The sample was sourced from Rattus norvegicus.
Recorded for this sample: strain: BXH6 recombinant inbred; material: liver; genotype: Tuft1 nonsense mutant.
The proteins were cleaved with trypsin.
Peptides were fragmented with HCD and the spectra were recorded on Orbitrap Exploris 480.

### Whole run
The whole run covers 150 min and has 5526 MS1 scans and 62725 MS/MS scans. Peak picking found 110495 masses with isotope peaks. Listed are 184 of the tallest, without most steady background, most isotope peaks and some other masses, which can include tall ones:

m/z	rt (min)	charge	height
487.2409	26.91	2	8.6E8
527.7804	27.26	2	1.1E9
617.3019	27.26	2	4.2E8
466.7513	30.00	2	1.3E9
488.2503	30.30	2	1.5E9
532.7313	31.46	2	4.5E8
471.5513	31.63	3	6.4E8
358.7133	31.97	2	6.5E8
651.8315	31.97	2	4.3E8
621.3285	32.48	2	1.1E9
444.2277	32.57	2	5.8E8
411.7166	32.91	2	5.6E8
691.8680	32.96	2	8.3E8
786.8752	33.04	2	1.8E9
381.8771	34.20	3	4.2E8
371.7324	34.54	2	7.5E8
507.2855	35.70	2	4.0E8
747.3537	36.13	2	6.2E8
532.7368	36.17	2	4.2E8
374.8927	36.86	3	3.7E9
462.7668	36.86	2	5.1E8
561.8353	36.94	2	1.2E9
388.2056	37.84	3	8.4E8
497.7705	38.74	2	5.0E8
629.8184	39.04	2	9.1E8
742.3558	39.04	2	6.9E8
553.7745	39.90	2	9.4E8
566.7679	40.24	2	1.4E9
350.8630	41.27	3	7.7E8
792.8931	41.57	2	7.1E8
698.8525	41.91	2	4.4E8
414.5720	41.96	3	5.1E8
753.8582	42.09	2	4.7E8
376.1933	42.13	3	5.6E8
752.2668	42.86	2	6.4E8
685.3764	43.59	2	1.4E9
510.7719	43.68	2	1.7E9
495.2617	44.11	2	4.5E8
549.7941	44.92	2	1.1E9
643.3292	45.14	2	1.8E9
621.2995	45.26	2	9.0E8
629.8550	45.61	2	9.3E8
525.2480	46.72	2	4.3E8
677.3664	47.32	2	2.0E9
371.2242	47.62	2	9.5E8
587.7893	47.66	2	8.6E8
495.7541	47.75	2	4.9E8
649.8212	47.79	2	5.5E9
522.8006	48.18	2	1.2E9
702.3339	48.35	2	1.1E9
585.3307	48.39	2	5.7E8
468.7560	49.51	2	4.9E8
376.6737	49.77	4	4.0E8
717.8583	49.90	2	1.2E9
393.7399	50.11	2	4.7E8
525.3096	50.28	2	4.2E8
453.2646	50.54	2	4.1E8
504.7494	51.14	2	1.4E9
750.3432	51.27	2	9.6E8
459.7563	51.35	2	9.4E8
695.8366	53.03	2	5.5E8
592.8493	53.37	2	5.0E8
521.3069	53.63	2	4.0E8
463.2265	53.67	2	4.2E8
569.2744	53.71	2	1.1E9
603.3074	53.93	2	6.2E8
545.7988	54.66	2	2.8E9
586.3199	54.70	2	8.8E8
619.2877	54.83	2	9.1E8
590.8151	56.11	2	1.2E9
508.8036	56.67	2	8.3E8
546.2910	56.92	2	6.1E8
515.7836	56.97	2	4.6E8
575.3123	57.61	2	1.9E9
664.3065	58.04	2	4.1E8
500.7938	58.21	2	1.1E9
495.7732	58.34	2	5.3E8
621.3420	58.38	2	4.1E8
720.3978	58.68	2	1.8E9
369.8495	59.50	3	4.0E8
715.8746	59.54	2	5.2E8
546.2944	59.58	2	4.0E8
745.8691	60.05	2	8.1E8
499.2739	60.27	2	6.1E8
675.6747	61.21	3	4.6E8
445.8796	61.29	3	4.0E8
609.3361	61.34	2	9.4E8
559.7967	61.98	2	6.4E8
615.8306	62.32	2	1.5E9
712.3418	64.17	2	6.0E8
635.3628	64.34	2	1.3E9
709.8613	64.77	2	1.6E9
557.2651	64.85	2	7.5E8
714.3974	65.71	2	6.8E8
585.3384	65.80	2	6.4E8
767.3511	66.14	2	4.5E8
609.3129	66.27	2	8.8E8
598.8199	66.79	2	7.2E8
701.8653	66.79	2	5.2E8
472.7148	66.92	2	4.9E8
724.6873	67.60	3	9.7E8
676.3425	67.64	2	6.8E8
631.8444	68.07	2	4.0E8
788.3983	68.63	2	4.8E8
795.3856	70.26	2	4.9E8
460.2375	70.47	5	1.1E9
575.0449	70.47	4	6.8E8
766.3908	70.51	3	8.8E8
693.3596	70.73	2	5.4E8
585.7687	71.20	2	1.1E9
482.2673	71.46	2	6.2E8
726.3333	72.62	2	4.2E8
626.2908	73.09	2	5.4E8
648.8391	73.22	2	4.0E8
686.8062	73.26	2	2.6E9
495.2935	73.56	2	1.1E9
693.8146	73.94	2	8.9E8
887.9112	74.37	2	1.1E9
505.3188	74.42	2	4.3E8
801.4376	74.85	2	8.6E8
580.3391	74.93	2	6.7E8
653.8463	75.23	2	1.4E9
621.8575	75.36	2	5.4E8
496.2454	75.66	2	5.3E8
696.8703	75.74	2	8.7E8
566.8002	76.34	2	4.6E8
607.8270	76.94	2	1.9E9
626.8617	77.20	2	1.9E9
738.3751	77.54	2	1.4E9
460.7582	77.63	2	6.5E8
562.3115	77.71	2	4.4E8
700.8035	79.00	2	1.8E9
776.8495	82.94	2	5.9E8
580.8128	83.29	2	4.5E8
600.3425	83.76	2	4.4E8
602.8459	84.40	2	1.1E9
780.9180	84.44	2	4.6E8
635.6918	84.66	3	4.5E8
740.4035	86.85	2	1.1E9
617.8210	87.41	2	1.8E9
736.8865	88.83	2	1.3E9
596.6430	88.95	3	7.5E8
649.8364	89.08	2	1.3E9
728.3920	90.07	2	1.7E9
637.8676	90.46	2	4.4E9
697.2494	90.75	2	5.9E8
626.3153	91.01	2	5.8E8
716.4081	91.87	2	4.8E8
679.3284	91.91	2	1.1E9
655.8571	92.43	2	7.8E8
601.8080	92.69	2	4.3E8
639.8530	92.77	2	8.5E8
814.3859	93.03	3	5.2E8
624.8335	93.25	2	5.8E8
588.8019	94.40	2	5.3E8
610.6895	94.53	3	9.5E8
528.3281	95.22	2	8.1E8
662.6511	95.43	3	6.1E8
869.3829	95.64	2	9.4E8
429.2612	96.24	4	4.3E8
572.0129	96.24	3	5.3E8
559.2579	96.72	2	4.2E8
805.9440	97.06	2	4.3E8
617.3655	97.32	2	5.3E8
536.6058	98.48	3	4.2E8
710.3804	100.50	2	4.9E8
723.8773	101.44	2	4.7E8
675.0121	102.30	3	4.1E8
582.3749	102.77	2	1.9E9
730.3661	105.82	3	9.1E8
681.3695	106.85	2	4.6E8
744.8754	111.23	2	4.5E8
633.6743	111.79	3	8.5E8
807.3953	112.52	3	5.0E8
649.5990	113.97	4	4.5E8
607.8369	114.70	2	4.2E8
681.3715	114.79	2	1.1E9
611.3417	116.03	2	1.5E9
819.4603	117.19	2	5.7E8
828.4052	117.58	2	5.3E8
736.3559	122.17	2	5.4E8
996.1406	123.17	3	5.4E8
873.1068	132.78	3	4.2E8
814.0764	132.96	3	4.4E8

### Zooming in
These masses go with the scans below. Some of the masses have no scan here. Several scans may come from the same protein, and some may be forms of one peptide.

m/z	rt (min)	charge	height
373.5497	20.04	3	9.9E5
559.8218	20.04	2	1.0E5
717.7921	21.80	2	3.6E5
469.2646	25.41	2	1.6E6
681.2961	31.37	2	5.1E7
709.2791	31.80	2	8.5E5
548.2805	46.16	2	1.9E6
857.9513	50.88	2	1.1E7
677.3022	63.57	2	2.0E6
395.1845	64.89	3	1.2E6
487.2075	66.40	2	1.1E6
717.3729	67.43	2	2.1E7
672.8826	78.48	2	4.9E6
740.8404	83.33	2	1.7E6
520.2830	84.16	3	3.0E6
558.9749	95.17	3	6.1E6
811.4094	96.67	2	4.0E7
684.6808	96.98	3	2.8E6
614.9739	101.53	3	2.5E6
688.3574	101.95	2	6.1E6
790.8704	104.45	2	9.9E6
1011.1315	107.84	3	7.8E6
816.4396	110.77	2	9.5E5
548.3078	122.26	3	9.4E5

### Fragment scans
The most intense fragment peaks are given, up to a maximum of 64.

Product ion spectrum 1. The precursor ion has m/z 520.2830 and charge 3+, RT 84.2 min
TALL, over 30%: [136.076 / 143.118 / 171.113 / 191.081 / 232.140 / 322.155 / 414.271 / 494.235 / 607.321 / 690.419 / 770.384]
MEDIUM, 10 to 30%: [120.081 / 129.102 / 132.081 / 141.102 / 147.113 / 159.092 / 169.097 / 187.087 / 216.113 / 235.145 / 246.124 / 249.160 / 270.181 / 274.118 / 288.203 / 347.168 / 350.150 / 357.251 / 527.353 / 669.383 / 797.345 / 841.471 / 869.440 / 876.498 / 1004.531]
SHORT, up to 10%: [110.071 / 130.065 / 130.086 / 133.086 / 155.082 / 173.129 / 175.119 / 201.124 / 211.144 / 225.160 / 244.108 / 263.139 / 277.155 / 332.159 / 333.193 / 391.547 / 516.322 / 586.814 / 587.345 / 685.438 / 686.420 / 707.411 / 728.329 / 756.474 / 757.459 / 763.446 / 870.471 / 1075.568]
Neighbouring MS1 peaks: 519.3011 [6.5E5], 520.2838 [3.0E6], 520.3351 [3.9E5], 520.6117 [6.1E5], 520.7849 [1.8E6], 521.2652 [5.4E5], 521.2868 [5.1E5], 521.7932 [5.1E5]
Interpretation: SWLPAYATPHFIR (confidence 90%)
Protein: Long-chain fatty acid transport protein 5 (Slc27a5, Q9ES38)
Labelled peaks: 110.071 is H immonium, 120.081 is F immonium, 136.076 is Y immonium, 159.092 is W immonium, 175.119 is y1, 246.124 is a2, 274.118 is b2, 288.203 is y2, 332.159 is PAY internal, 391.547 is y10^3, 586.814 is y10^2, 669.383 is y5, 841.471 is y7, 1004.531 is y8, 1075.568 is y9

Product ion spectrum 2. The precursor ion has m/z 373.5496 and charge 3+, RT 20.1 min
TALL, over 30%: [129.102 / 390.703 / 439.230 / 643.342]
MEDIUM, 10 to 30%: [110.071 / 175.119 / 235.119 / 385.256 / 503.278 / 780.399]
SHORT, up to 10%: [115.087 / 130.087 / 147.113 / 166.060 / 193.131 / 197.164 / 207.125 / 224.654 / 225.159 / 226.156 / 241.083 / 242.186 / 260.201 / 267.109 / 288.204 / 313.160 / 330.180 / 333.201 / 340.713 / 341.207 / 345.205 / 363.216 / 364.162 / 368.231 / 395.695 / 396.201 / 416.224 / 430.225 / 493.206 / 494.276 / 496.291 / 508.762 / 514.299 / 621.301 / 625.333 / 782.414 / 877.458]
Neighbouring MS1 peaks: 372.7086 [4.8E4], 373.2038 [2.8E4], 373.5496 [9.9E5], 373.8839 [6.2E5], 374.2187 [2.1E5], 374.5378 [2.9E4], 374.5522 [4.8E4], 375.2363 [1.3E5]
Interpretation: LKPHEEPLR (confidence 99%)
Protein: Tyrosine-protein phosphatase non-receptor type 9 (Ptpn9, Q641Z2)
Labelled peaks: 110.071 is H immonium, 175.119 is y1, 193.131 is y3^2, 207.125 is PH-CO internal, 225.159 is b2-NH3, 226.156 is KP internal, 235.119 is PH internal, 242.186 is b2, 267.109 is HE internal, 288.204 is y2, 363.216 is KPH internal, 364.162 is PHE internal, 368.231 is y3-NH3, 385.256 is y3, 390.703 is y6^2, 416.224 is b7^2, 430.225 is y7-H2O^2, 439.230 is y7^2, 493.206 is PHEE internal, 494.276 is y8-H2O^2, 496.291 is y4-H2O, 503.278 is y8^2, 514.299 is y4, 625.333 is y5-H2O, 643.342 is y5, 780.399 is y6, 877.458 is y7

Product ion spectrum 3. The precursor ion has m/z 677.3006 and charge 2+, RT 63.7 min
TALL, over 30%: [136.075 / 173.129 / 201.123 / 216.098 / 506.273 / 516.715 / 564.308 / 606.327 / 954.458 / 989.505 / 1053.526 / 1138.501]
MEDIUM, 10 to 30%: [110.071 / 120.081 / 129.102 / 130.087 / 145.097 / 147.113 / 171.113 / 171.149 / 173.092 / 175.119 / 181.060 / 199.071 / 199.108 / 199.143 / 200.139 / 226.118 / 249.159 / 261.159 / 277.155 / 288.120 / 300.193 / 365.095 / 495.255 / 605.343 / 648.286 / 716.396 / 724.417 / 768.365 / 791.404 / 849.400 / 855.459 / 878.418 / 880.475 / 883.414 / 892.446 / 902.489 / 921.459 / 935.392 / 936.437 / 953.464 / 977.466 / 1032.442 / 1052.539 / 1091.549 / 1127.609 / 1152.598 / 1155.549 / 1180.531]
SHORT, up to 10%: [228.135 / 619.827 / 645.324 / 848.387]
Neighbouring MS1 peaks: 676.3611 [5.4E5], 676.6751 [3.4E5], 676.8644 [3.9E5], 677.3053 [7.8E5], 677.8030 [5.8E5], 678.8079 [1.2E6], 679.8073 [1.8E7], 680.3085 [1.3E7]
Interpretation: SQC[Methylthio]PTGEVPFSR (confidence 99%)
Protein: DENN domain containing 4C (Dennd4c, A0ABK0L1E9)
Labelled peaks: 120.081 is F immonium, 175.119 is y1, 199.071 is b2-NH3, 216.098 is b2, 288.120 is TGE internal, 365.095 is b3, 495.255 is y9^2, 506.273 is y4, 605.343 is y5, 791.404 is y7, 892.446 is y8, 989.505 is y9, 1138.501 is y10

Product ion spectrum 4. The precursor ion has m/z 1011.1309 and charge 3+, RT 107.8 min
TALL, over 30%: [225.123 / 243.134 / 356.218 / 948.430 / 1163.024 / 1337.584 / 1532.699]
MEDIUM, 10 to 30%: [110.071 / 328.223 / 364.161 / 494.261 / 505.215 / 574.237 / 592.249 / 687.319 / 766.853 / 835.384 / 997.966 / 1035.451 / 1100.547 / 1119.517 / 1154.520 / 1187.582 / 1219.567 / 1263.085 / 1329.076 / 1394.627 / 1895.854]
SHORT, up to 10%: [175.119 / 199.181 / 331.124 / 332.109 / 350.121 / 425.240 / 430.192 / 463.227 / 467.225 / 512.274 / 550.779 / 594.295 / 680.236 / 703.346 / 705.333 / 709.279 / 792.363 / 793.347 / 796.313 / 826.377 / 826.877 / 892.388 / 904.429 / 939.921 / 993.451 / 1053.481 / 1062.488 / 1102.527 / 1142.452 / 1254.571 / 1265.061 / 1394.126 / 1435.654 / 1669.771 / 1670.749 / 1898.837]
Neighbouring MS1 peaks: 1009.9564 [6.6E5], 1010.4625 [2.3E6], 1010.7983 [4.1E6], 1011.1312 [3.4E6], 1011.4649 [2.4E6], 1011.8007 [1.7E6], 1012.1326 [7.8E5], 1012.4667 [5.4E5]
Interpretation: [Acetyl]-MSFSIVSNEVPEHPC[Methylthio]VSPVSNHVYER (confidence 98%)
Protein: Pre-mRNA-processing factor 19 (Prpf19, A0A8I6AD08)
Labelled peaks: 110.071 is H immonium, 175.119 is y1, 331.124 is SNE internal, 364.161 is PEH internal, 430.192 is VSNE internal, 467.225 is y3, 550.779 is y9^2, 594.295 is y10^2, 703.346 is y5, 709.279 is PEHPC[Methylthio]V internal, 766.853 is y13^2, 826.377 is y14-H2O^2, 826.877 is y14-NH3^2, 835.384 is y14^2, 904.429 is y7, 939.921 is y16-NH3^2, 948.430 is y16^2, 997.966 is y17^2, 1053.481 is y18-H2O^2, 1062.488 is y18^2, 1100.547 is y9, 1119.517 is y19^2, 1154.520 is y20-NH3^2, 1163.024 is y20^2, 1187.582 is y10, 1435.654 is y12, 1532.699 is y13, 1669.771 is y14, 1895.854 is y16

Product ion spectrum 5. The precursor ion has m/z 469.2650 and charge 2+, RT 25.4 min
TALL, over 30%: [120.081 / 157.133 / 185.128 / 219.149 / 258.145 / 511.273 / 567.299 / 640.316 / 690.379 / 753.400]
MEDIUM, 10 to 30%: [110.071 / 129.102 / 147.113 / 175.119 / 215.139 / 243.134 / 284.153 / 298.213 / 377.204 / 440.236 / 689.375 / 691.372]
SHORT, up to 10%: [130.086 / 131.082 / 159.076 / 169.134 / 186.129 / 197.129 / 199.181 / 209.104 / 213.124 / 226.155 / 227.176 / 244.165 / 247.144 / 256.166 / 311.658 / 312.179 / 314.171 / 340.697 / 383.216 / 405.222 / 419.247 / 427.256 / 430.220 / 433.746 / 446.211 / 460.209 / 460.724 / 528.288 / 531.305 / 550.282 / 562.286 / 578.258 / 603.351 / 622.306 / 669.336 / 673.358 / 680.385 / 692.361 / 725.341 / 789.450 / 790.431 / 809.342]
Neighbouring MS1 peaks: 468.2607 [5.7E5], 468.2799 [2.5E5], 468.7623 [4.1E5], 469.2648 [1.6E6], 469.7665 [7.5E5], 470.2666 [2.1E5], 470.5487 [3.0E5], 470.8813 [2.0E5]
Interpretation: SGLLPAHSR (confidence 80%)
Protein: Testis expressed 2 (Tex2, G3V9L1), if the peptide is right
Labelled peaks: 110.071 is H immonium, 175.119 is y1, 258.145 is b3, 284.153 is y5^2, 340.697 is y6^2, 567.299 is y5, 680.385 is y6

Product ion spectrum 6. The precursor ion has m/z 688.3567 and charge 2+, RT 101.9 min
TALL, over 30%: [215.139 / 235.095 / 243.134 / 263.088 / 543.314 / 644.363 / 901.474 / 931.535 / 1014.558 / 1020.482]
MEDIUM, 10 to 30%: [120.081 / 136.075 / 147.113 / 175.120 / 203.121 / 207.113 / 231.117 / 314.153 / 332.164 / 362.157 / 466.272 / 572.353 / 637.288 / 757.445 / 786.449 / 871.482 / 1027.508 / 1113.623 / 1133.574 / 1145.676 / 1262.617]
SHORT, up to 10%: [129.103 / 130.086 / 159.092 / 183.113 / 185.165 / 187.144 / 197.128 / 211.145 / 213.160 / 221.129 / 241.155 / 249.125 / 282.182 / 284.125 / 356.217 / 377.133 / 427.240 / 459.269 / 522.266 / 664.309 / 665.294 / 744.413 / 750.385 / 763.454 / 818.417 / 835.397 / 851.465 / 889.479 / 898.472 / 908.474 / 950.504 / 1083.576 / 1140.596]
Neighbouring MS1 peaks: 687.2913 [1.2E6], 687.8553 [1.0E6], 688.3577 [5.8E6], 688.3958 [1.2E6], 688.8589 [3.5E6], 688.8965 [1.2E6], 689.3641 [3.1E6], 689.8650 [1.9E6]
Interpretation: LEIC[Methylthio]NLTPDALK (confidence 99%)
Protein: Calpain-1 catalytic subunit (Capn1, P97571)
Labelled peaks: 129.103 is y1-H2O, 130.086 is y1-NH3, 147.113 is y1, 215.139 is a2, 243.134 is b2, 284.125 is PDA internal, 356.217 is b3, 377.133 is IC[Methylthio]N internal, 427.240 is y8-H2O^2, 543.314 is y5, 644.363 is y6, 757.445 is y7, 871.482 is y8, 1020.482 is y9, 1133.574 is y10, 1262.617 is y11

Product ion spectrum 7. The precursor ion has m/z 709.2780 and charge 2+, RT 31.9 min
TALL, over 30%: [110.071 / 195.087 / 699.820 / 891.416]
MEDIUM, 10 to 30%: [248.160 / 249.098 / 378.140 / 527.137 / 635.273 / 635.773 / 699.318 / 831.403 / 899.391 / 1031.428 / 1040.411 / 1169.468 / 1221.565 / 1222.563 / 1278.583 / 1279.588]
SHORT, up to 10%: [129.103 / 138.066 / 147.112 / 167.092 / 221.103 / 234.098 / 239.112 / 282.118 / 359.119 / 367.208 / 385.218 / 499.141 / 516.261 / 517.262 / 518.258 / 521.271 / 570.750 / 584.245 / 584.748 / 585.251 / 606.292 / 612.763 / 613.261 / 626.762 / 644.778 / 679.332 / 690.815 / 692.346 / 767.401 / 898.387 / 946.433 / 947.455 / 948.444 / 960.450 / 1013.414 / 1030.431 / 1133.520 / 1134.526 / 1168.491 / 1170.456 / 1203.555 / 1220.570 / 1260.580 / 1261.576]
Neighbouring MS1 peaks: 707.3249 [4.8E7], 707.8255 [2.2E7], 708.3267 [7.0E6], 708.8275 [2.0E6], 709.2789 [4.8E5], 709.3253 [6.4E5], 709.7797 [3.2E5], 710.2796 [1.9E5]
Interpretation: [Gln->pyro-Glu]-QHEC[Methylthio]PDSAGTSTR (confidence 90%)
Protein: Solute carrier family 23 member 1 (Slc23a1, Q9WTW7)
Labelled peaks: 110.071 is H immonium, 221.103 is a2, 249.098 is b2, 378.140 is b3, 499.141 is a4, 521.271 is y5, 527.137 is b4, 679.332 is y7, 891.416 is y9, 1040.411 is y10

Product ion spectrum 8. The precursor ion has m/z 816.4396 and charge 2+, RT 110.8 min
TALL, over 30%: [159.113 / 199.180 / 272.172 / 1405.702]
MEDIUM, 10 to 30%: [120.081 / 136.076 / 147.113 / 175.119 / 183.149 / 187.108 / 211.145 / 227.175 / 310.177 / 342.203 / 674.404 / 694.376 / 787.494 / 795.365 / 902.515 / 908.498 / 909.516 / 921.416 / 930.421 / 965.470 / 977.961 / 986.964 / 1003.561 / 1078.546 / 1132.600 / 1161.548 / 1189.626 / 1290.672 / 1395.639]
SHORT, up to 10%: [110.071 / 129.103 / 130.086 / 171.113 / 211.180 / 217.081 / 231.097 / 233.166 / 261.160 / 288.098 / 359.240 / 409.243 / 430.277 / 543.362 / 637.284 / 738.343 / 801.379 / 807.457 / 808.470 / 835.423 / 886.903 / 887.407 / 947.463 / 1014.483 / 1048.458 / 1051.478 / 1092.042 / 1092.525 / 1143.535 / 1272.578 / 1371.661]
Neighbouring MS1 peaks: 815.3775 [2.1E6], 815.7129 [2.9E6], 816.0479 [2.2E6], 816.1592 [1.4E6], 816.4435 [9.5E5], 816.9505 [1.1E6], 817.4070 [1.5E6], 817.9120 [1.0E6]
Interpretation: LLDTGETDLMLAALR (confidence 99%)
Protein: Protein unc-45 homolog A (Unc45a, Q32PZ3)
Labelled peaks: 175.119 is y1, 199.180 is a2, 227.175 is b2, 342.203 is b3, 359.240 is y3, 430.277 is y4, 543.362 is y5, 674.404 is y6, 787.494 is y7, 902.515 is y8, 1003.561 is y9, 1132.600 is y10, 1189.626 is y11, 1290.672 is y12, 1405.702 is y13

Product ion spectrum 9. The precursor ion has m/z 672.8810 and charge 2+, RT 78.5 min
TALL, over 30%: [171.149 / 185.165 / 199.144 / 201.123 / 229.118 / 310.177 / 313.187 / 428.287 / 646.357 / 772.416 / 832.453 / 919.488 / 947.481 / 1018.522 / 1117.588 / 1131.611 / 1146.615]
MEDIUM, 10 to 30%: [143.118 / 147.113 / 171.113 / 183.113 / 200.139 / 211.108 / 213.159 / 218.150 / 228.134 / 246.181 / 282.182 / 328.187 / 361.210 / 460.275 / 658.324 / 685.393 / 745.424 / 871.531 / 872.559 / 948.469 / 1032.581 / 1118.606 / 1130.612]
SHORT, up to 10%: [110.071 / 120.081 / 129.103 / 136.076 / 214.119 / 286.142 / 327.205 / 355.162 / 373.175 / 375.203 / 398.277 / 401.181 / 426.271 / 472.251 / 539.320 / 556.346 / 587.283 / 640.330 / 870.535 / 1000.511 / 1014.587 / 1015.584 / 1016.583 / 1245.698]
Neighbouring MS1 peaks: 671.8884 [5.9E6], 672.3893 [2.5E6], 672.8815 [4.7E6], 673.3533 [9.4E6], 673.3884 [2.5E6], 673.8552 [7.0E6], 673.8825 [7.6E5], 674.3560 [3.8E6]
Interpretation: VVNLFSEQPLAK (confidence 99%)
Protein: Small ribosomal subunit protein mS33 (Mrps33, Q0ZFS4)
Labelled peaks: 120.081 is F immonium, 129.103 is y1-H2O, 147.113 is y1, 171.149 is a2, 199.144 is b2, 200.139 is y2-H2O, 201.123 is y2-NH3, 218.150 is y2, 282.182 is PLA internal, 313.187 is b3, 327.205 is VNL internal, 355.162 is EQP internal, 375.203 is NLF internal, 398.277 is a4, 426.271 is b4, 428.287 is y4, 539.320 is y5-NH3, 556.346 is y5, 685.393 is y6, 772.416 is y7, 919.488 is y8, 1032.581 is y9, 1146.615 is y10, 1245.698 is y11
Probable co-eluting peptide: EVVADSVWVDVK/2 at m/z 673.36, with 229.118 is b2, 246.181 is y2, 328.187 is b3, 361.210 is y3, 460.275 is y4, 646.357 is y5, 745.424 is y6, 832.453 is y7, 947.481 is y8, 1018.522 is y9, 1117.588 is y10

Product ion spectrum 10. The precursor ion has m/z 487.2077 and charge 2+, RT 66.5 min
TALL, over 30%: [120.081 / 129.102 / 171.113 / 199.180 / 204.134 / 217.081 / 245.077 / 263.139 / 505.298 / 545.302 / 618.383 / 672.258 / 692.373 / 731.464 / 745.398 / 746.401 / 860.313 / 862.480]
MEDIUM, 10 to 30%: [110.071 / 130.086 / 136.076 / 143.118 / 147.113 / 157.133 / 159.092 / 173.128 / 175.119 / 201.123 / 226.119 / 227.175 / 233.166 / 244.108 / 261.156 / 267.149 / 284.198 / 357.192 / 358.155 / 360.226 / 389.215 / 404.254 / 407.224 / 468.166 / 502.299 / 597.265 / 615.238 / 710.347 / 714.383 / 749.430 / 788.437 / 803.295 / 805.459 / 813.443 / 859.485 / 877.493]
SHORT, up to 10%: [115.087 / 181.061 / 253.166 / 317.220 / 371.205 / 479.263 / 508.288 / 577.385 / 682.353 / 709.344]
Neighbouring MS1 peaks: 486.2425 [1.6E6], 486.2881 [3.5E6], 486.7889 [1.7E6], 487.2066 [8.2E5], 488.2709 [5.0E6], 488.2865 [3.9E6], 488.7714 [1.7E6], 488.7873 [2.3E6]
Interpretation: LGMGFGSC[Methylthio]R (confidence 99%)
Protein: ADP-ribosylation factor GTPase-activating protein 3 (Arfgap3, Q4KLN7)
Labelled peaks: 120.081 is F immonium, 143.118 is a2, 171.113 is b2, 175.119 is y1, 468.166 is y4, 615.238 is y5, 672.258 is y6, 803.295 is y7, 860.313 is y8
Probable co-eluting peptide: LLGWIQNK/2 at m/z 486.29, with 147.113 is y1, 227.175 is b2, 261.156 is y2, 284.198 is b3, 389.215 is y3, 502.299 is y4, 745.398 is y6

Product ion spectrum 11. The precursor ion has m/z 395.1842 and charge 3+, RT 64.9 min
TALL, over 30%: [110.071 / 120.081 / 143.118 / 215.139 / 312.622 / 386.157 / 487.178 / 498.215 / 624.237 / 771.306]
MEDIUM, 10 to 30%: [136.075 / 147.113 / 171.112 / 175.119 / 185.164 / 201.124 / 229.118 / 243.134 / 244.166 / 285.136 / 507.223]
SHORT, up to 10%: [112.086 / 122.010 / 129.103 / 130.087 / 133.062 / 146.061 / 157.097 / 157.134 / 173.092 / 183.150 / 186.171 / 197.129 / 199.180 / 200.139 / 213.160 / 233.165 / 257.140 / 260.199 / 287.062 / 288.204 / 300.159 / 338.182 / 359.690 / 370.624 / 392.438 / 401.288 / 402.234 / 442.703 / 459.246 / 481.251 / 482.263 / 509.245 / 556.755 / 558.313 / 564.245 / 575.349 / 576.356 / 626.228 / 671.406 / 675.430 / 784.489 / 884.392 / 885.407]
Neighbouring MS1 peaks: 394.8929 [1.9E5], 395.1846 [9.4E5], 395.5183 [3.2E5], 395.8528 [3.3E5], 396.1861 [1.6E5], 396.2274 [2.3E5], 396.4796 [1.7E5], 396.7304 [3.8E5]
Interpretation: AVELFHC[Methylthio]YR (confidence 99%)
Protein: Tyrosine-protein phosphatase non-receptor type 9 (Ptpn9, Q641Z2)
Labelled peaks: 110.071 is H immonium, 112.086 is R-NH3 immonium, 120.081 is F immonium, 136.075 is Y immonium, 143.118 is a2, 171.112 is b2, 175.119 is y1, 201.124 is VE-CO internal, 215.139 is EL-CO internal, 229.118 is VE internal, 243.134 is EL internal, 257.140 is FH-CO internal, 285.136 is FH internal, 287.062 is HC[Methylthio] internal, 300.159 is b3, 312.622 is y4^2, 338.182 is y2, 386.157 is y5^2, 442.703 is y6^2, 487.178 is y3, 498.215 is y7-H2O^2, 507.223 is y7^2, 556.755 is y8^2, 624.237 is y4, 771.306 is y5, 884.392 is y6

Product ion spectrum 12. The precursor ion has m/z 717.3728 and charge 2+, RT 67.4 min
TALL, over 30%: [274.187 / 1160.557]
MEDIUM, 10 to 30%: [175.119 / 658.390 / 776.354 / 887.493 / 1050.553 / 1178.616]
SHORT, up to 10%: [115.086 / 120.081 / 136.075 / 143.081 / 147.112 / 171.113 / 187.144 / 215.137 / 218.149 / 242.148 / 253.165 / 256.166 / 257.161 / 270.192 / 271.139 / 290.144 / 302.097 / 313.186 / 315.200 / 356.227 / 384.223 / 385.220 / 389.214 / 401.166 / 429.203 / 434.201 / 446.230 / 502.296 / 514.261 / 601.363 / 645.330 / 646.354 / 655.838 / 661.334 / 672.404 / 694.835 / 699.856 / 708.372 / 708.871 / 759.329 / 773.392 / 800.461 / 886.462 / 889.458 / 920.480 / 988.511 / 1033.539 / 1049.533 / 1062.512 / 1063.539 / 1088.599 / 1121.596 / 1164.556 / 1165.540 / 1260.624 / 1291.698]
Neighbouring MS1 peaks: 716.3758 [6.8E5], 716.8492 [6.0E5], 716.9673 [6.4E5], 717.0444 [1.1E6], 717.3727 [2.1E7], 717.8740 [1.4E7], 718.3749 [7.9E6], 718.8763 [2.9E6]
Interpretation: LRDEFDIVGDVR (confidence 99%)
Protein: Alanine--glyoxylate aminotransferase 2, mitochondrial (Agxt2, Q64565)
Labelled peaks: 120.081 is F immonium, 175.119 is y1, 253.165 is b2-NH3, 257.161 is y2-NH3, 270.192 is b2, 274.187 is y2, 385.220 is b3, 389.214 is y3, 429.203 is y4-NH3, 446.230 is y4, 514.261 is b4, 658.390 is y6, 661.334 is b5, 708.372 is precursor-H2O^2, 708.871 is precursor-NH3^2, 759.329 is b6-NH3, 776.354 is b6, 920.480 is y8, 988.511 is b8, 1049.533 is y9, 1160.557 is b10, 1164.556 is y10

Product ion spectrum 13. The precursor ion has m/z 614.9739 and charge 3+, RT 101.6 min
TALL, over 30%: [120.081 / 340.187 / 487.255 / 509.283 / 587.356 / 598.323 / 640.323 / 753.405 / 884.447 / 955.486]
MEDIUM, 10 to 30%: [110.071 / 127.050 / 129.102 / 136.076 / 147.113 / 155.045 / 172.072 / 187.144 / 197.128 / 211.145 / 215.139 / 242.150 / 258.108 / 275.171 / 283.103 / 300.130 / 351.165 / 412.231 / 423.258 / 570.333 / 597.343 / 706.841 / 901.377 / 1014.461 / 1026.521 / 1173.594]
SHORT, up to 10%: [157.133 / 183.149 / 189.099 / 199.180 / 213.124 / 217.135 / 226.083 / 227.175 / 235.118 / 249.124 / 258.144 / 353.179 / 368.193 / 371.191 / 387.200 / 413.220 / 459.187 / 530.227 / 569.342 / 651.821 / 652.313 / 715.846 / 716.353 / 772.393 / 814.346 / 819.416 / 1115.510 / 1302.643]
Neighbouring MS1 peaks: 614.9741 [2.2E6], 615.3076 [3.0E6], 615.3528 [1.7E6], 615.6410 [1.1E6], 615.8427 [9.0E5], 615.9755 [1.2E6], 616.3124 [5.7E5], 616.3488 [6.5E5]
Interpretation: GNQLQEFAAMLMPHQK (confidence 99%)
Protein: COP9 signalosome complex subunit 4 (Cops4, Q68FS2)
Labelled peaks: 110.071 is H immonium, 120.081 is F immonium, 129.102 is y1-H2O, 147.113 is y1, 155.045 is b2-NH3, 172.072 is b2, 235.118 is PH internal, 242.150 is QL internal, 258.108 is QE internal, 258.144 is y2-NH3, 275.171 is y2, 283.103 is b3-NH3, 300.130 is b3, 353.179 is LQE-H2O internal, 371.191 is LQE internal, 412.231 is y3, 413.220 is b4, 509.283 is y4, 640.323 is y5, 651.821 is y11^2, 652.313 is b6-H2O, 706.841 is y12-H2O^2, 715.846 is y12^2, 716.353 is y12^2 13C, 753.405 is y6, 772.393 is y13^2, 884.447 is y7, 955.486 is y8, 1026.521 is y9, 1173.594 is y10, 1302.643 is y11

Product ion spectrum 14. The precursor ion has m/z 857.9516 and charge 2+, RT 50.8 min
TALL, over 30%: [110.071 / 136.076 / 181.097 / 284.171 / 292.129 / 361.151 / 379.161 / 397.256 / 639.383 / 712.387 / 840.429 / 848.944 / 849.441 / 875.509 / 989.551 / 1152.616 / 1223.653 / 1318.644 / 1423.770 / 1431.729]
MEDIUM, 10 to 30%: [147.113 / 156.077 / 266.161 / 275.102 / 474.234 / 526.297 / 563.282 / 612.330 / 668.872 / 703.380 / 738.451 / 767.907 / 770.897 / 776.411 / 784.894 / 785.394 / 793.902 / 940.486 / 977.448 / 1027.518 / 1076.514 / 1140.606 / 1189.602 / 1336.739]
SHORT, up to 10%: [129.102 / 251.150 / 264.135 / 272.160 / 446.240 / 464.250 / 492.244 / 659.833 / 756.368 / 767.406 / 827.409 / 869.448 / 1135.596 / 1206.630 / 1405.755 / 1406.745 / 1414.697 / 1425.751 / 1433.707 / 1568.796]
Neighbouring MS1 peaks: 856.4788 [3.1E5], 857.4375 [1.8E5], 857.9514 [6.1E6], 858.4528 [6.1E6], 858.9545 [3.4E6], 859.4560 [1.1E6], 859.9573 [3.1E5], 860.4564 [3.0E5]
Interpretation: YQSLAYNHVLEIHK (confidence 99%)
Protein: Alanine--glyoxylate aminotransferase 2, mitochondrial (Agxt2, Q64565)
Labelled peaks: 110.071 is H immonium, 129.102 is y1-H2O, 136.076 is Y immonium, 147.113 is y1, 251.150 is IH internal, 264.135 is a2, 266.161 is y2-H2O, 272.160 is SLA internal, 275.102 is b2-NH3, 284.171 is y2, 292.129 is b2, 361.151 is b3-H2O, 379.161 is b3, 397.256 is y3, 464.250 is a4, 474.234 is b4-H2O, 492.244 is b4, 526.297 is y4, 563.282 is b5, 612.330 is y10^2, 639.383 is y5, 668.872 is y11^2, 703.380 is y12-H2O^2, 712.387 is y12^2, 738.451 is y6, 767.406 is y13-H2O^2, 767.907 is y13-NH3^2, 776.411 is y13^2, 784.894 is b13^2, 785.394 is b13^2 13C, 848.944 is precursor-H2O^2, 849.441 is precursor-NH3^2, 875.509 is y7, 977.448 is b8, 989.551 is y8, 1076.514 is b9, 1135.596 is y9-NH3, 1152.616 is y9, 1189.602 is b10, 1206.630 is y10-NH3, 1223.653 is y10, 1318.644 is b11, 1336.739 is y11, 1405.755 is y12-H2O, 1406.745 is y12-NH3, 1414.697 is b12-NH3, 1423.770 is y12, 1431.729 is b12, 1568.796 is b13

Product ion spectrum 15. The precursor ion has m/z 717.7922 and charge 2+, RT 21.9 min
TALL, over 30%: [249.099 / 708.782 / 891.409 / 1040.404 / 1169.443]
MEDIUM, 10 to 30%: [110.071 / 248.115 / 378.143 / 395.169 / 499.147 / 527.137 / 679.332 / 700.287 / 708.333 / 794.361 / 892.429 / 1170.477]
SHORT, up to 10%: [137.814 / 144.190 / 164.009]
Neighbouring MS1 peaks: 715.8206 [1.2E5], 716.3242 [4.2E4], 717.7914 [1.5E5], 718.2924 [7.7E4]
Compared with scan 7, the neutral mass is about 17.03 Da heavier. Recurring here: that scan's y7, y9 and y10. Shifted by that mass: that scan's b3 to 395.169.
Interpretation: QHEC[Methylthio]PDSAGTSTR (confidence 90%)
Protein: Solute carrier family 23 member 1 (Slc23a1, Q9WTW7)
Labelled peaks: 110.071 is H immonium, 248.115 is b2-H2O, 249.099 is b2-NH3, 378.143 is b3-NH3, 395.169 is b3, 527.137 is b4-NH3, 679.332 is y7, 708.782 is precursor-H2O^2, 794.361 is y8, 891.409 is y9, 1040.404 is y10, 1169.443 is y11

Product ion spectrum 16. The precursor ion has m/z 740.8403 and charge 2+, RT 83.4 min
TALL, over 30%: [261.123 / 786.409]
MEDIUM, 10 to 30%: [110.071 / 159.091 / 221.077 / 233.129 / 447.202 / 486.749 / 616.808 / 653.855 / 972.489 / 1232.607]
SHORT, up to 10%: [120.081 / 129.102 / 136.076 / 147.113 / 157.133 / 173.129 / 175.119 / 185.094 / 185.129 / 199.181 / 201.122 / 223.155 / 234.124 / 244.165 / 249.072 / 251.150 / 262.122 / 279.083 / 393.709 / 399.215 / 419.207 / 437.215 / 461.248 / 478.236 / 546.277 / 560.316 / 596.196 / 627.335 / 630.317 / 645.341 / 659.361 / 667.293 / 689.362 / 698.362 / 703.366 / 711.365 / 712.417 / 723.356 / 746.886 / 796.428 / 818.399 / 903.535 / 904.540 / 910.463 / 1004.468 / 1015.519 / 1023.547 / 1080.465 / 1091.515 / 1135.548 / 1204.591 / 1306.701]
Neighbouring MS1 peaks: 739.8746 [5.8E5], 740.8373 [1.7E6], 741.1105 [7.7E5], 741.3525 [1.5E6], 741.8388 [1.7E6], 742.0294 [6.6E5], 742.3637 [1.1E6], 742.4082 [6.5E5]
Interpretation: C[Methylthio]VPYWPEVGTQR (confidence 99%)
Protein: Tyrosine-protein phosphatase non-receptor type 6 (Ptpn6, P81718)
Labelled peaks: 136.076 is Y immonium, 159.091 is W immonium, 175.119 is y1, 221.077 is a2, 233.129 is PY-CO internal, 249.072 is b2, 261.123 is PY internal, 393.709 is y7^2, 447.202 is PYW internal, 461.248 is y4, 478.236 is y8-NH3^2, 486.749 is y8^2, 560.316 is y5, 616.808 is y10^2, 689.362 is y6, 786.409 is y7, 972.489 is y8, 1135.548 is y9, 1232.607 is y10

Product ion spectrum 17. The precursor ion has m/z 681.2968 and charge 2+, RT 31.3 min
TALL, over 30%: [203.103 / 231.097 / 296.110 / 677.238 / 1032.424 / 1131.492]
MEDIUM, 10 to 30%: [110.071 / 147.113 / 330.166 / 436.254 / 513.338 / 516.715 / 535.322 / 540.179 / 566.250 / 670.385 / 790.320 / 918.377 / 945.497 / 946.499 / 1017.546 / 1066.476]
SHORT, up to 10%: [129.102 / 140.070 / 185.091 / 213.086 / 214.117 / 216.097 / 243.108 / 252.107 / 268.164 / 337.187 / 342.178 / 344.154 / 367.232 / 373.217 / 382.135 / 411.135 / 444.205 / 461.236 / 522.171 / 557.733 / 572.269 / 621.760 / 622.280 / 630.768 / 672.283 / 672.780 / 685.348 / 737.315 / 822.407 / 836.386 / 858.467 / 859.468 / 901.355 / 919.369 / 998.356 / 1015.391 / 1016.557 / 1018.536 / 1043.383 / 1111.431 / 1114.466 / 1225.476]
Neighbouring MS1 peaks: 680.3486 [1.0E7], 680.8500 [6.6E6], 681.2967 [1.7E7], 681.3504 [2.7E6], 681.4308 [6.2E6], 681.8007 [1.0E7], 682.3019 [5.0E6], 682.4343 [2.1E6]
Interpretation: TEVNQIHEDC[Methylthio]K (confidence 99%)
Protein: Alanine--glyoxylate aminotransferase 2, mitochondrial (Agxt2, Q64565)
Labelled peaks: 110.071 is H immonium, 129.102 is y1-H2O, 147.113 is y1, 203.103 is a2, 213.086 is b2-H2O, 214.117 is VN internal, 231.097 is b2, 243.108 is NQ internal, 296.110 is y2, 330.166 is b3, 342.178 is VNQ internal, 382.135 is HED internal, 411.135 is y3, 444.205 is b4, 516.715 is y8^2, 522.171 is y4-H2O, 540.179 is y4, 557.733 is y9-NH3^2, 566.250 is y9^2, 572.269 is b5, 621.760 is y10-H2O^2, 630.768 is y10^2, 672.283 is precursor-H2O^2, 672.780 is precursor-NH3^2, 677.238 is y5, 685.348 is b6, 790.320 is y6, 822.407 is b7, 901.355 is y7-NH3, 918.377 is y7, 1015.391 is y8-NH3, 1032.424 is y8, 1066.476 is b9, 1114.466 is y9-NH3, 1131.492 is y9
Probable co-eluting peptide: SGAQASSTPLSPTR/2 at m/z 680.35, with 216.097 is b3, 344.154 is b4, 373.217 is y3, 670.385 is y6, 858.467 is y8, 945.497 is y9

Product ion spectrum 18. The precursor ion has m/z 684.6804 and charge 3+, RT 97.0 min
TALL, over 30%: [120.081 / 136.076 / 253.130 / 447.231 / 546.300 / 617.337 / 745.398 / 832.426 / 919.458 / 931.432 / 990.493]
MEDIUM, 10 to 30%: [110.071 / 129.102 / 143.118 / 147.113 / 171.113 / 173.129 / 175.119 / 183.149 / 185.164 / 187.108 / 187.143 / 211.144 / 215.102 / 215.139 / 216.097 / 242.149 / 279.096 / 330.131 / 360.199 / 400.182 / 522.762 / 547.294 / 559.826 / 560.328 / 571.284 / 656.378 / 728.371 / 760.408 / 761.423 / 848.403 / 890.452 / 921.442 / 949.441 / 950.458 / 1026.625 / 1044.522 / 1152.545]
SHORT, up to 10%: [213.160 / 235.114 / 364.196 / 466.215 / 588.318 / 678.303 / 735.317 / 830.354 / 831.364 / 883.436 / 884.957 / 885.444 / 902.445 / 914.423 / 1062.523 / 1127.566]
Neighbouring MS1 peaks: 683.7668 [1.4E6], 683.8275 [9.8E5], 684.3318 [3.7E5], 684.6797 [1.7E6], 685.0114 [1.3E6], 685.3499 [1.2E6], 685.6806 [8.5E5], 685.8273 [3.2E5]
Interpretation: LGNDFMGLTLASSQAVSNAR (confidence 99%)
Protein: Glyoxalase domain-containing protein 4 (Glod4, Q5I0D1)
Labelled peaks: 120.081 is F immonium, 143.118 is a2, 171.113 is b2, 175.119 is y1, 187.108 is VS internal, 187.143 is LT-CO internal, 215.139 is LT internal, 216.097 is SQ internal, 360.199 is y3, 364.196 is y7-H2O^2, 400.182 is b4, 447.231 is y4, 546.300 is y5, 617.337 is y6, 728.371 is y7-NH3, 735.317 is b7, 745.398 is y7, 831.364 is b8-NH3, 832.426 is y8, 848.403 is b8, 919.458 is y9, 931.432 is b9-H2O, 949.441 is b9, 990.493 is y10, 1044.522 is b10-H2O, 1062.523 is b10

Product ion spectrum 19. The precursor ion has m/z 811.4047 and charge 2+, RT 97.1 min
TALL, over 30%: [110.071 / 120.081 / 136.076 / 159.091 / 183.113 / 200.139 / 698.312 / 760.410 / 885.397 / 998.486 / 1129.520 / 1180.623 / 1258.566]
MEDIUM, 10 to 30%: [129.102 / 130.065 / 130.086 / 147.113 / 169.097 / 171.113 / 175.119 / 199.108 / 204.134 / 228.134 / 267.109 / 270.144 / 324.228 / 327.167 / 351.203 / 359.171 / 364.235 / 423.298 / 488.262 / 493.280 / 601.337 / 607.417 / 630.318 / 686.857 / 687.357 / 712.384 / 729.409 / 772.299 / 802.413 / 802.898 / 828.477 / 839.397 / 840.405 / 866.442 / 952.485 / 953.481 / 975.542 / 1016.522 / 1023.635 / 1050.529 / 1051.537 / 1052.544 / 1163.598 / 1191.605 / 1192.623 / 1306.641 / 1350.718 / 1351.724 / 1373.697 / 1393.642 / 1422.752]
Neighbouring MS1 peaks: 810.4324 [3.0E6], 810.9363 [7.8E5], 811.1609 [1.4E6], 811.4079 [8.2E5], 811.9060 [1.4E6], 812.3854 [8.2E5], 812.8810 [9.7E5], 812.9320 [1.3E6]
Interpretation: LLHEMILVC[Methylthio]DAYR (confidence 99%)
Protein: Coatomer subunit beta (Copb1, P23514)
Labelled peaks: 110.071 is H immonium, 136.076 is Y immonium, 175.119 is y1, 364.235 is b3, 493.280 is b4, 698.312 is y11^2, 885.397 is y7, 998.486 is y8, 1129.520 is y9, 1258.566 is y10

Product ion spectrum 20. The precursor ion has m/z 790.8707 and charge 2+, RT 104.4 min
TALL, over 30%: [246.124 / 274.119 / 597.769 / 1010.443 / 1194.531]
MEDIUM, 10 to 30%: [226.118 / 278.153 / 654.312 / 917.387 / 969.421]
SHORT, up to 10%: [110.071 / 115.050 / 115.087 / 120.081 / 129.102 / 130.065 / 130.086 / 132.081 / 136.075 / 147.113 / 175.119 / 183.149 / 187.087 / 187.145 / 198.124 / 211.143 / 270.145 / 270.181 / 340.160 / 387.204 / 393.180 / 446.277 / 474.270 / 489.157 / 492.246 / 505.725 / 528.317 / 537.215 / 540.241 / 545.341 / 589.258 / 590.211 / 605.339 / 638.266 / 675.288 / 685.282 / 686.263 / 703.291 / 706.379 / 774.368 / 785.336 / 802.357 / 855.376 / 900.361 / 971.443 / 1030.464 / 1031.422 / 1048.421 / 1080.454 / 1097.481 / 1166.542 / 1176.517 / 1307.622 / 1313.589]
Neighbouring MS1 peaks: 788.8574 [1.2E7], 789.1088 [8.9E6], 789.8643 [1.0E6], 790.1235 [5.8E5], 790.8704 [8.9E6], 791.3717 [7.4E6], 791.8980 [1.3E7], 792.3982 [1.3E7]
Interpretation: SWLPQNC[Methylthio]TLVDMK (confidence 99%)
Protein: Bifunctional phosphoribosylaminoimidazole carboxylase/phosphoribosylaminoimidazole succinocarboxamide synthetase (Paics, P51583)
Labelled peaks: 129.102 is y1-H2O, 130.086 is y1-NH3, 147.113 is y1, 183.149 is LP-CO internal, 198.124 is PQ-CO internal, 211.143 is LP internal, 226.118 is PQ internal, 246.124 is a2, 274.119 is b2, 278.153 is y2, 340.160 is PQN internal, 387.204 is b3, 393.180 is y3, 489.157 is PQNC[Methylthio] internal, 492.246 is y4, 540.241 is y9-H2O^2, 589.258 is y10-NH3^2, 597.769 is y10^2, 605.339 is y5, 654.312 is y11^2, 703.291 is PQNC[Methylthio]TL internal, 706.379 is y6, 855.376 is y7, 969.421 is y8, 1080.454 is y9-NH3, 1097.481 is y9, 1176.517 is y10-H2O, 1194.531 is y10, 1307.622 is y11

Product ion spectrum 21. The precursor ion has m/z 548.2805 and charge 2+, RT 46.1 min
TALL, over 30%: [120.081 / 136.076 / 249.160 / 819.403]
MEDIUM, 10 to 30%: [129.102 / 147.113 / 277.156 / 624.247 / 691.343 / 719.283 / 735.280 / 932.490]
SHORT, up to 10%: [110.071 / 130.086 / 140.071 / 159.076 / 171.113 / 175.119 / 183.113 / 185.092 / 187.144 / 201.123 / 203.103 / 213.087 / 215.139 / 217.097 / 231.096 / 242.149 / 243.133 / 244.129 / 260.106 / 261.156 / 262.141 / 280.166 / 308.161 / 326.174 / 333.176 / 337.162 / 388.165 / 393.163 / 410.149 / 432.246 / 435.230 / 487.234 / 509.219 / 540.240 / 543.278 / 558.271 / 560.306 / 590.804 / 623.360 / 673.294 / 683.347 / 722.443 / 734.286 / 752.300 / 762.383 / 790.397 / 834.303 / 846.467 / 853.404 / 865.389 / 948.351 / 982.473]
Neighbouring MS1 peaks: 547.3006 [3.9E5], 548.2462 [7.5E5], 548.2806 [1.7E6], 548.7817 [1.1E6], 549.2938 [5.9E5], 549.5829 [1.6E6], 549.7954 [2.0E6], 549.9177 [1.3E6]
Interpretation: YLGAMQVADK (confidence 99%)
Protein: Beta-catenin-like protein 1 (Ctnnbl1, Q4V8K2)
Labelled peaks: 129.102 is y1-H2O, 130.086 is y1-NH3, 136.076 is Y immonium, 147.113 is y1, 171.113 is LG internal, 242.149 is LGA internal, 244.129 is y2-H2O, 249.160 is a2, 260.106 is MQ internal, 262.141 is y2, 277.156 is b2, 333.176 is y3, 388.165 is GAMQ internal, 432.246 is y4, 543.278 is y5-NH3, 560.306 is y5, 691.343 is y6, 762.383 is y7, 819.403 is y8, 932.490 is y9

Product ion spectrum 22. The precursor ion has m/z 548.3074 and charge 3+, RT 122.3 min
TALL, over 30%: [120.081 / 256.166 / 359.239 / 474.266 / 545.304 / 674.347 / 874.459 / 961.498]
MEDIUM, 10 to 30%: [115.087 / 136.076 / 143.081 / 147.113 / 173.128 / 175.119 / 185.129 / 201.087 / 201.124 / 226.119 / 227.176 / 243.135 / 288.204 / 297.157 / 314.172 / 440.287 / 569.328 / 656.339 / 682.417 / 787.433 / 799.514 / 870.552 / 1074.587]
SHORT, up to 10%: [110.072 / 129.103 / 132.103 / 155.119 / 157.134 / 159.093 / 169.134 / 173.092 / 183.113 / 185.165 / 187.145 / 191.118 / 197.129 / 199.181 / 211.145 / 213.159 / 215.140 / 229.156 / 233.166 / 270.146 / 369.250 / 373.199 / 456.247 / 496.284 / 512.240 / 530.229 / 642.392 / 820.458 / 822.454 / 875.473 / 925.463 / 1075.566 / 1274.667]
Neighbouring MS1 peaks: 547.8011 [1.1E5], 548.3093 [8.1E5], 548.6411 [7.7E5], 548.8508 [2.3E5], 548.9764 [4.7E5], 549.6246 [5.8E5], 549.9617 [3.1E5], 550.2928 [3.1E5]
Interpretation: AALLAELSSLEADALR (confidence 99%)
Protein: UDP-N-acetylhexosamine pyrophosphorylase-like protein 1 (Uap1l1, B5DEH4)
Labelled peaks: 115.087 is a2, 143.081 is b2, 157.134 is AL-CO internal, 173.092 is AE-CO internal, 173.128 is LS-CO internal, 175.119 is y1, 183.113 is LS-H2O internal, 185.129 is AL internal, 199.181 is LL-CO internal, 201.087 is AE internal, 201.124 is LS internal, 215.140 is EL-CO internal, 227.176 is LL internal, 243.135 is EL internal, 256.166 is b3, 288.204 is y2, 314.172 is LAE internal, 359.239 is y3, 369.250 is b4, 440.287 is b5, 474.266 is y4, 545.304 is y5, 569.328 is b6, 656.339 is y6-H2O, 674.347 is y6, 682.417 is b7, 787.433 is y7, 874.459 is y8, 961.498 is y9, 1074.587 is y10, 1274.667 is y12

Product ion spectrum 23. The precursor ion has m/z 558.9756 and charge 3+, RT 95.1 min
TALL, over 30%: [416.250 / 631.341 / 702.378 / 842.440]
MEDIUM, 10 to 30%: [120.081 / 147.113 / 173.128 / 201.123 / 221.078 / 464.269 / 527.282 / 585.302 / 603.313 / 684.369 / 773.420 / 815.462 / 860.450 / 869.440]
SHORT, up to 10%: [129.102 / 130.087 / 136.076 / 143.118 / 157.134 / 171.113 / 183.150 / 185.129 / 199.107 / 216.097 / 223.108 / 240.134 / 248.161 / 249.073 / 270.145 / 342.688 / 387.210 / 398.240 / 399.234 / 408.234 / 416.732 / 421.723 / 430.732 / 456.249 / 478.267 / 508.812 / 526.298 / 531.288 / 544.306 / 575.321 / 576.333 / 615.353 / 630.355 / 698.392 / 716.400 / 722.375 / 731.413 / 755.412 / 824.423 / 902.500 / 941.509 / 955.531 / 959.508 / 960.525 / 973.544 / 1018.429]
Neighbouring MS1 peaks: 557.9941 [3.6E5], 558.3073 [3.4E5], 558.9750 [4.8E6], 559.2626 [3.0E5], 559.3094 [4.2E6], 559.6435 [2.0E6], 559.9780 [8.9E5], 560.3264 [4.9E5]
Interpretation: TPIGSFLGSLASQPATK (confidence 98%)
Protein: Acetyl-CoA acetyltransferase, mitochondrial (Acat1, P17764)
Labelled peaks: 120.081 is F immonium, 129.102 is y1-H2O, 130.087 is y1-NH3, 147.113 is y1, 157.134 is LA-CO internal, 171.113 is a2, 173.128 is SL-CO internal, 185.129 is LA internal, 199.107 is b2, 201.123 is SL internal, 216.097 is SQ internal, 248.161 is y2, 270.145 is PAT internal, 342.688 is y7-H2O^2, 398.240 is y4-H2O, 408.234 is y8^2, 416.250 is y4, 456.249 is b5, 526.298 is y5-H2O, 527.282 is y5-NH3, 544.306 is y5, 575.321 is a6, 585.302 is b6-H2O, 603.313 is b6, 615.353 is PIGSFL internal, 631.341 is y6, 684.369 is y7-H2O, 698.392 is b7-H2O, 702.378 is y7, 716.400 is b7, 755.412 is b8-H2O, 773.420 is b8, 815.462 is y8, 842.440 is b9-H2O, 860.450 is b9, 902.500 is y9, 941.509 is y10-H2O, 955.531 is b10-H2O, 959.508 is y10, 973.544 is b10

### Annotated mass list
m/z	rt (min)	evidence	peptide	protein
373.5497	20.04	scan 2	LKPHEEPLR	Ptpn9
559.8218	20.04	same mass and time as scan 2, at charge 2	LKPHEEPLR	Ptpn9
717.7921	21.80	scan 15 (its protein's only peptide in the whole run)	QHEC[Methylthio]PDSAGTSTR	Slc23a1 (rests on one peptide)
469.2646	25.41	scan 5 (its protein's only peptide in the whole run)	SGLLPAHSR (uncertain)	Tex2, if the peptide is right (rests on one peptide)
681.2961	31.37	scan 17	TEVNQIHEDC[Methylthio]K	Agxt2
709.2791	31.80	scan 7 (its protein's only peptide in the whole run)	[Gln->pyro-Glu]-QHEC[Methylthio]PDSAGTSTR	Slc23a1 (rests on one peptide)
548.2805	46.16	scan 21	YLGAMQVADK	Ctnnbl1
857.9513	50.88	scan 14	YQSLAYNHVLEIHK	Agxt2
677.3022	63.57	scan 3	SQC[Methylthio]PTGEVPFSR	Dennd4c
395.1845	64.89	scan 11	AVELFHC[Methylthio]YR	Ptpn9
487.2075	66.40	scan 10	LGMGFGSC[Methylthio]R	Arfgap3
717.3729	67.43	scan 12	LRDEFDIVGDVR	Agxt2
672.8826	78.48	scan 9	VVNLFSEQPLAK	Mrps33
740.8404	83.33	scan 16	C[Methylthio]VPYWPEVGTQR	Ptpn6
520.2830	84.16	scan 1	SWLPAYATPHFIR	Slc27a5
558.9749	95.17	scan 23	TPIGSFLGSLASQPATK	Acat1
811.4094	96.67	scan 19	LLHEMILVC[Methylthio]DAYR	Copb1
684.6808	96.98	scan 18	LGNDFMGLTLASSQAVSNAR	Glod4
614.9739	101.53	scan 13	GNQLQEFAAMLMPHQK	Cops4
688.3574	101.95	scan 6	LEIC[Methylthio]NLTPDALK	Capn1
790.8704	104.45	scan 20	SWLPQNC[Methylthio]TLVDMK	Paics
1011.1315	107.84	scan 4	[Acetyl]-MSFSIVSNEVPEHPC[Methylthio]VSPVSNHVYER	Prpf19
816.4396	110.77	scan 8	LLDTGETDLMLAALR	Unc45a
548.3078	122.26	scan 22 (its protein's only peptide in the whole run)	AALLAELSSLEADALR	Uap1l1 (rests on one peptide)

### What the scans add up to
- Scans 2 and 11: 2 peptides of Tyrosine-protein phosphatase non-receptor type 9 (Ptpn9, Q641Z2). These scans cover residues 61-69 and 80-88 of its 593 residues.
- Scans 12, 14 and 17: 3 peptides of Alanine--glyoxylate aminotransferase 2, mitochondrial (Agxt2, Q64565). These scans cover residues 56-69, 419-430 and 453-463 of its 512 residues.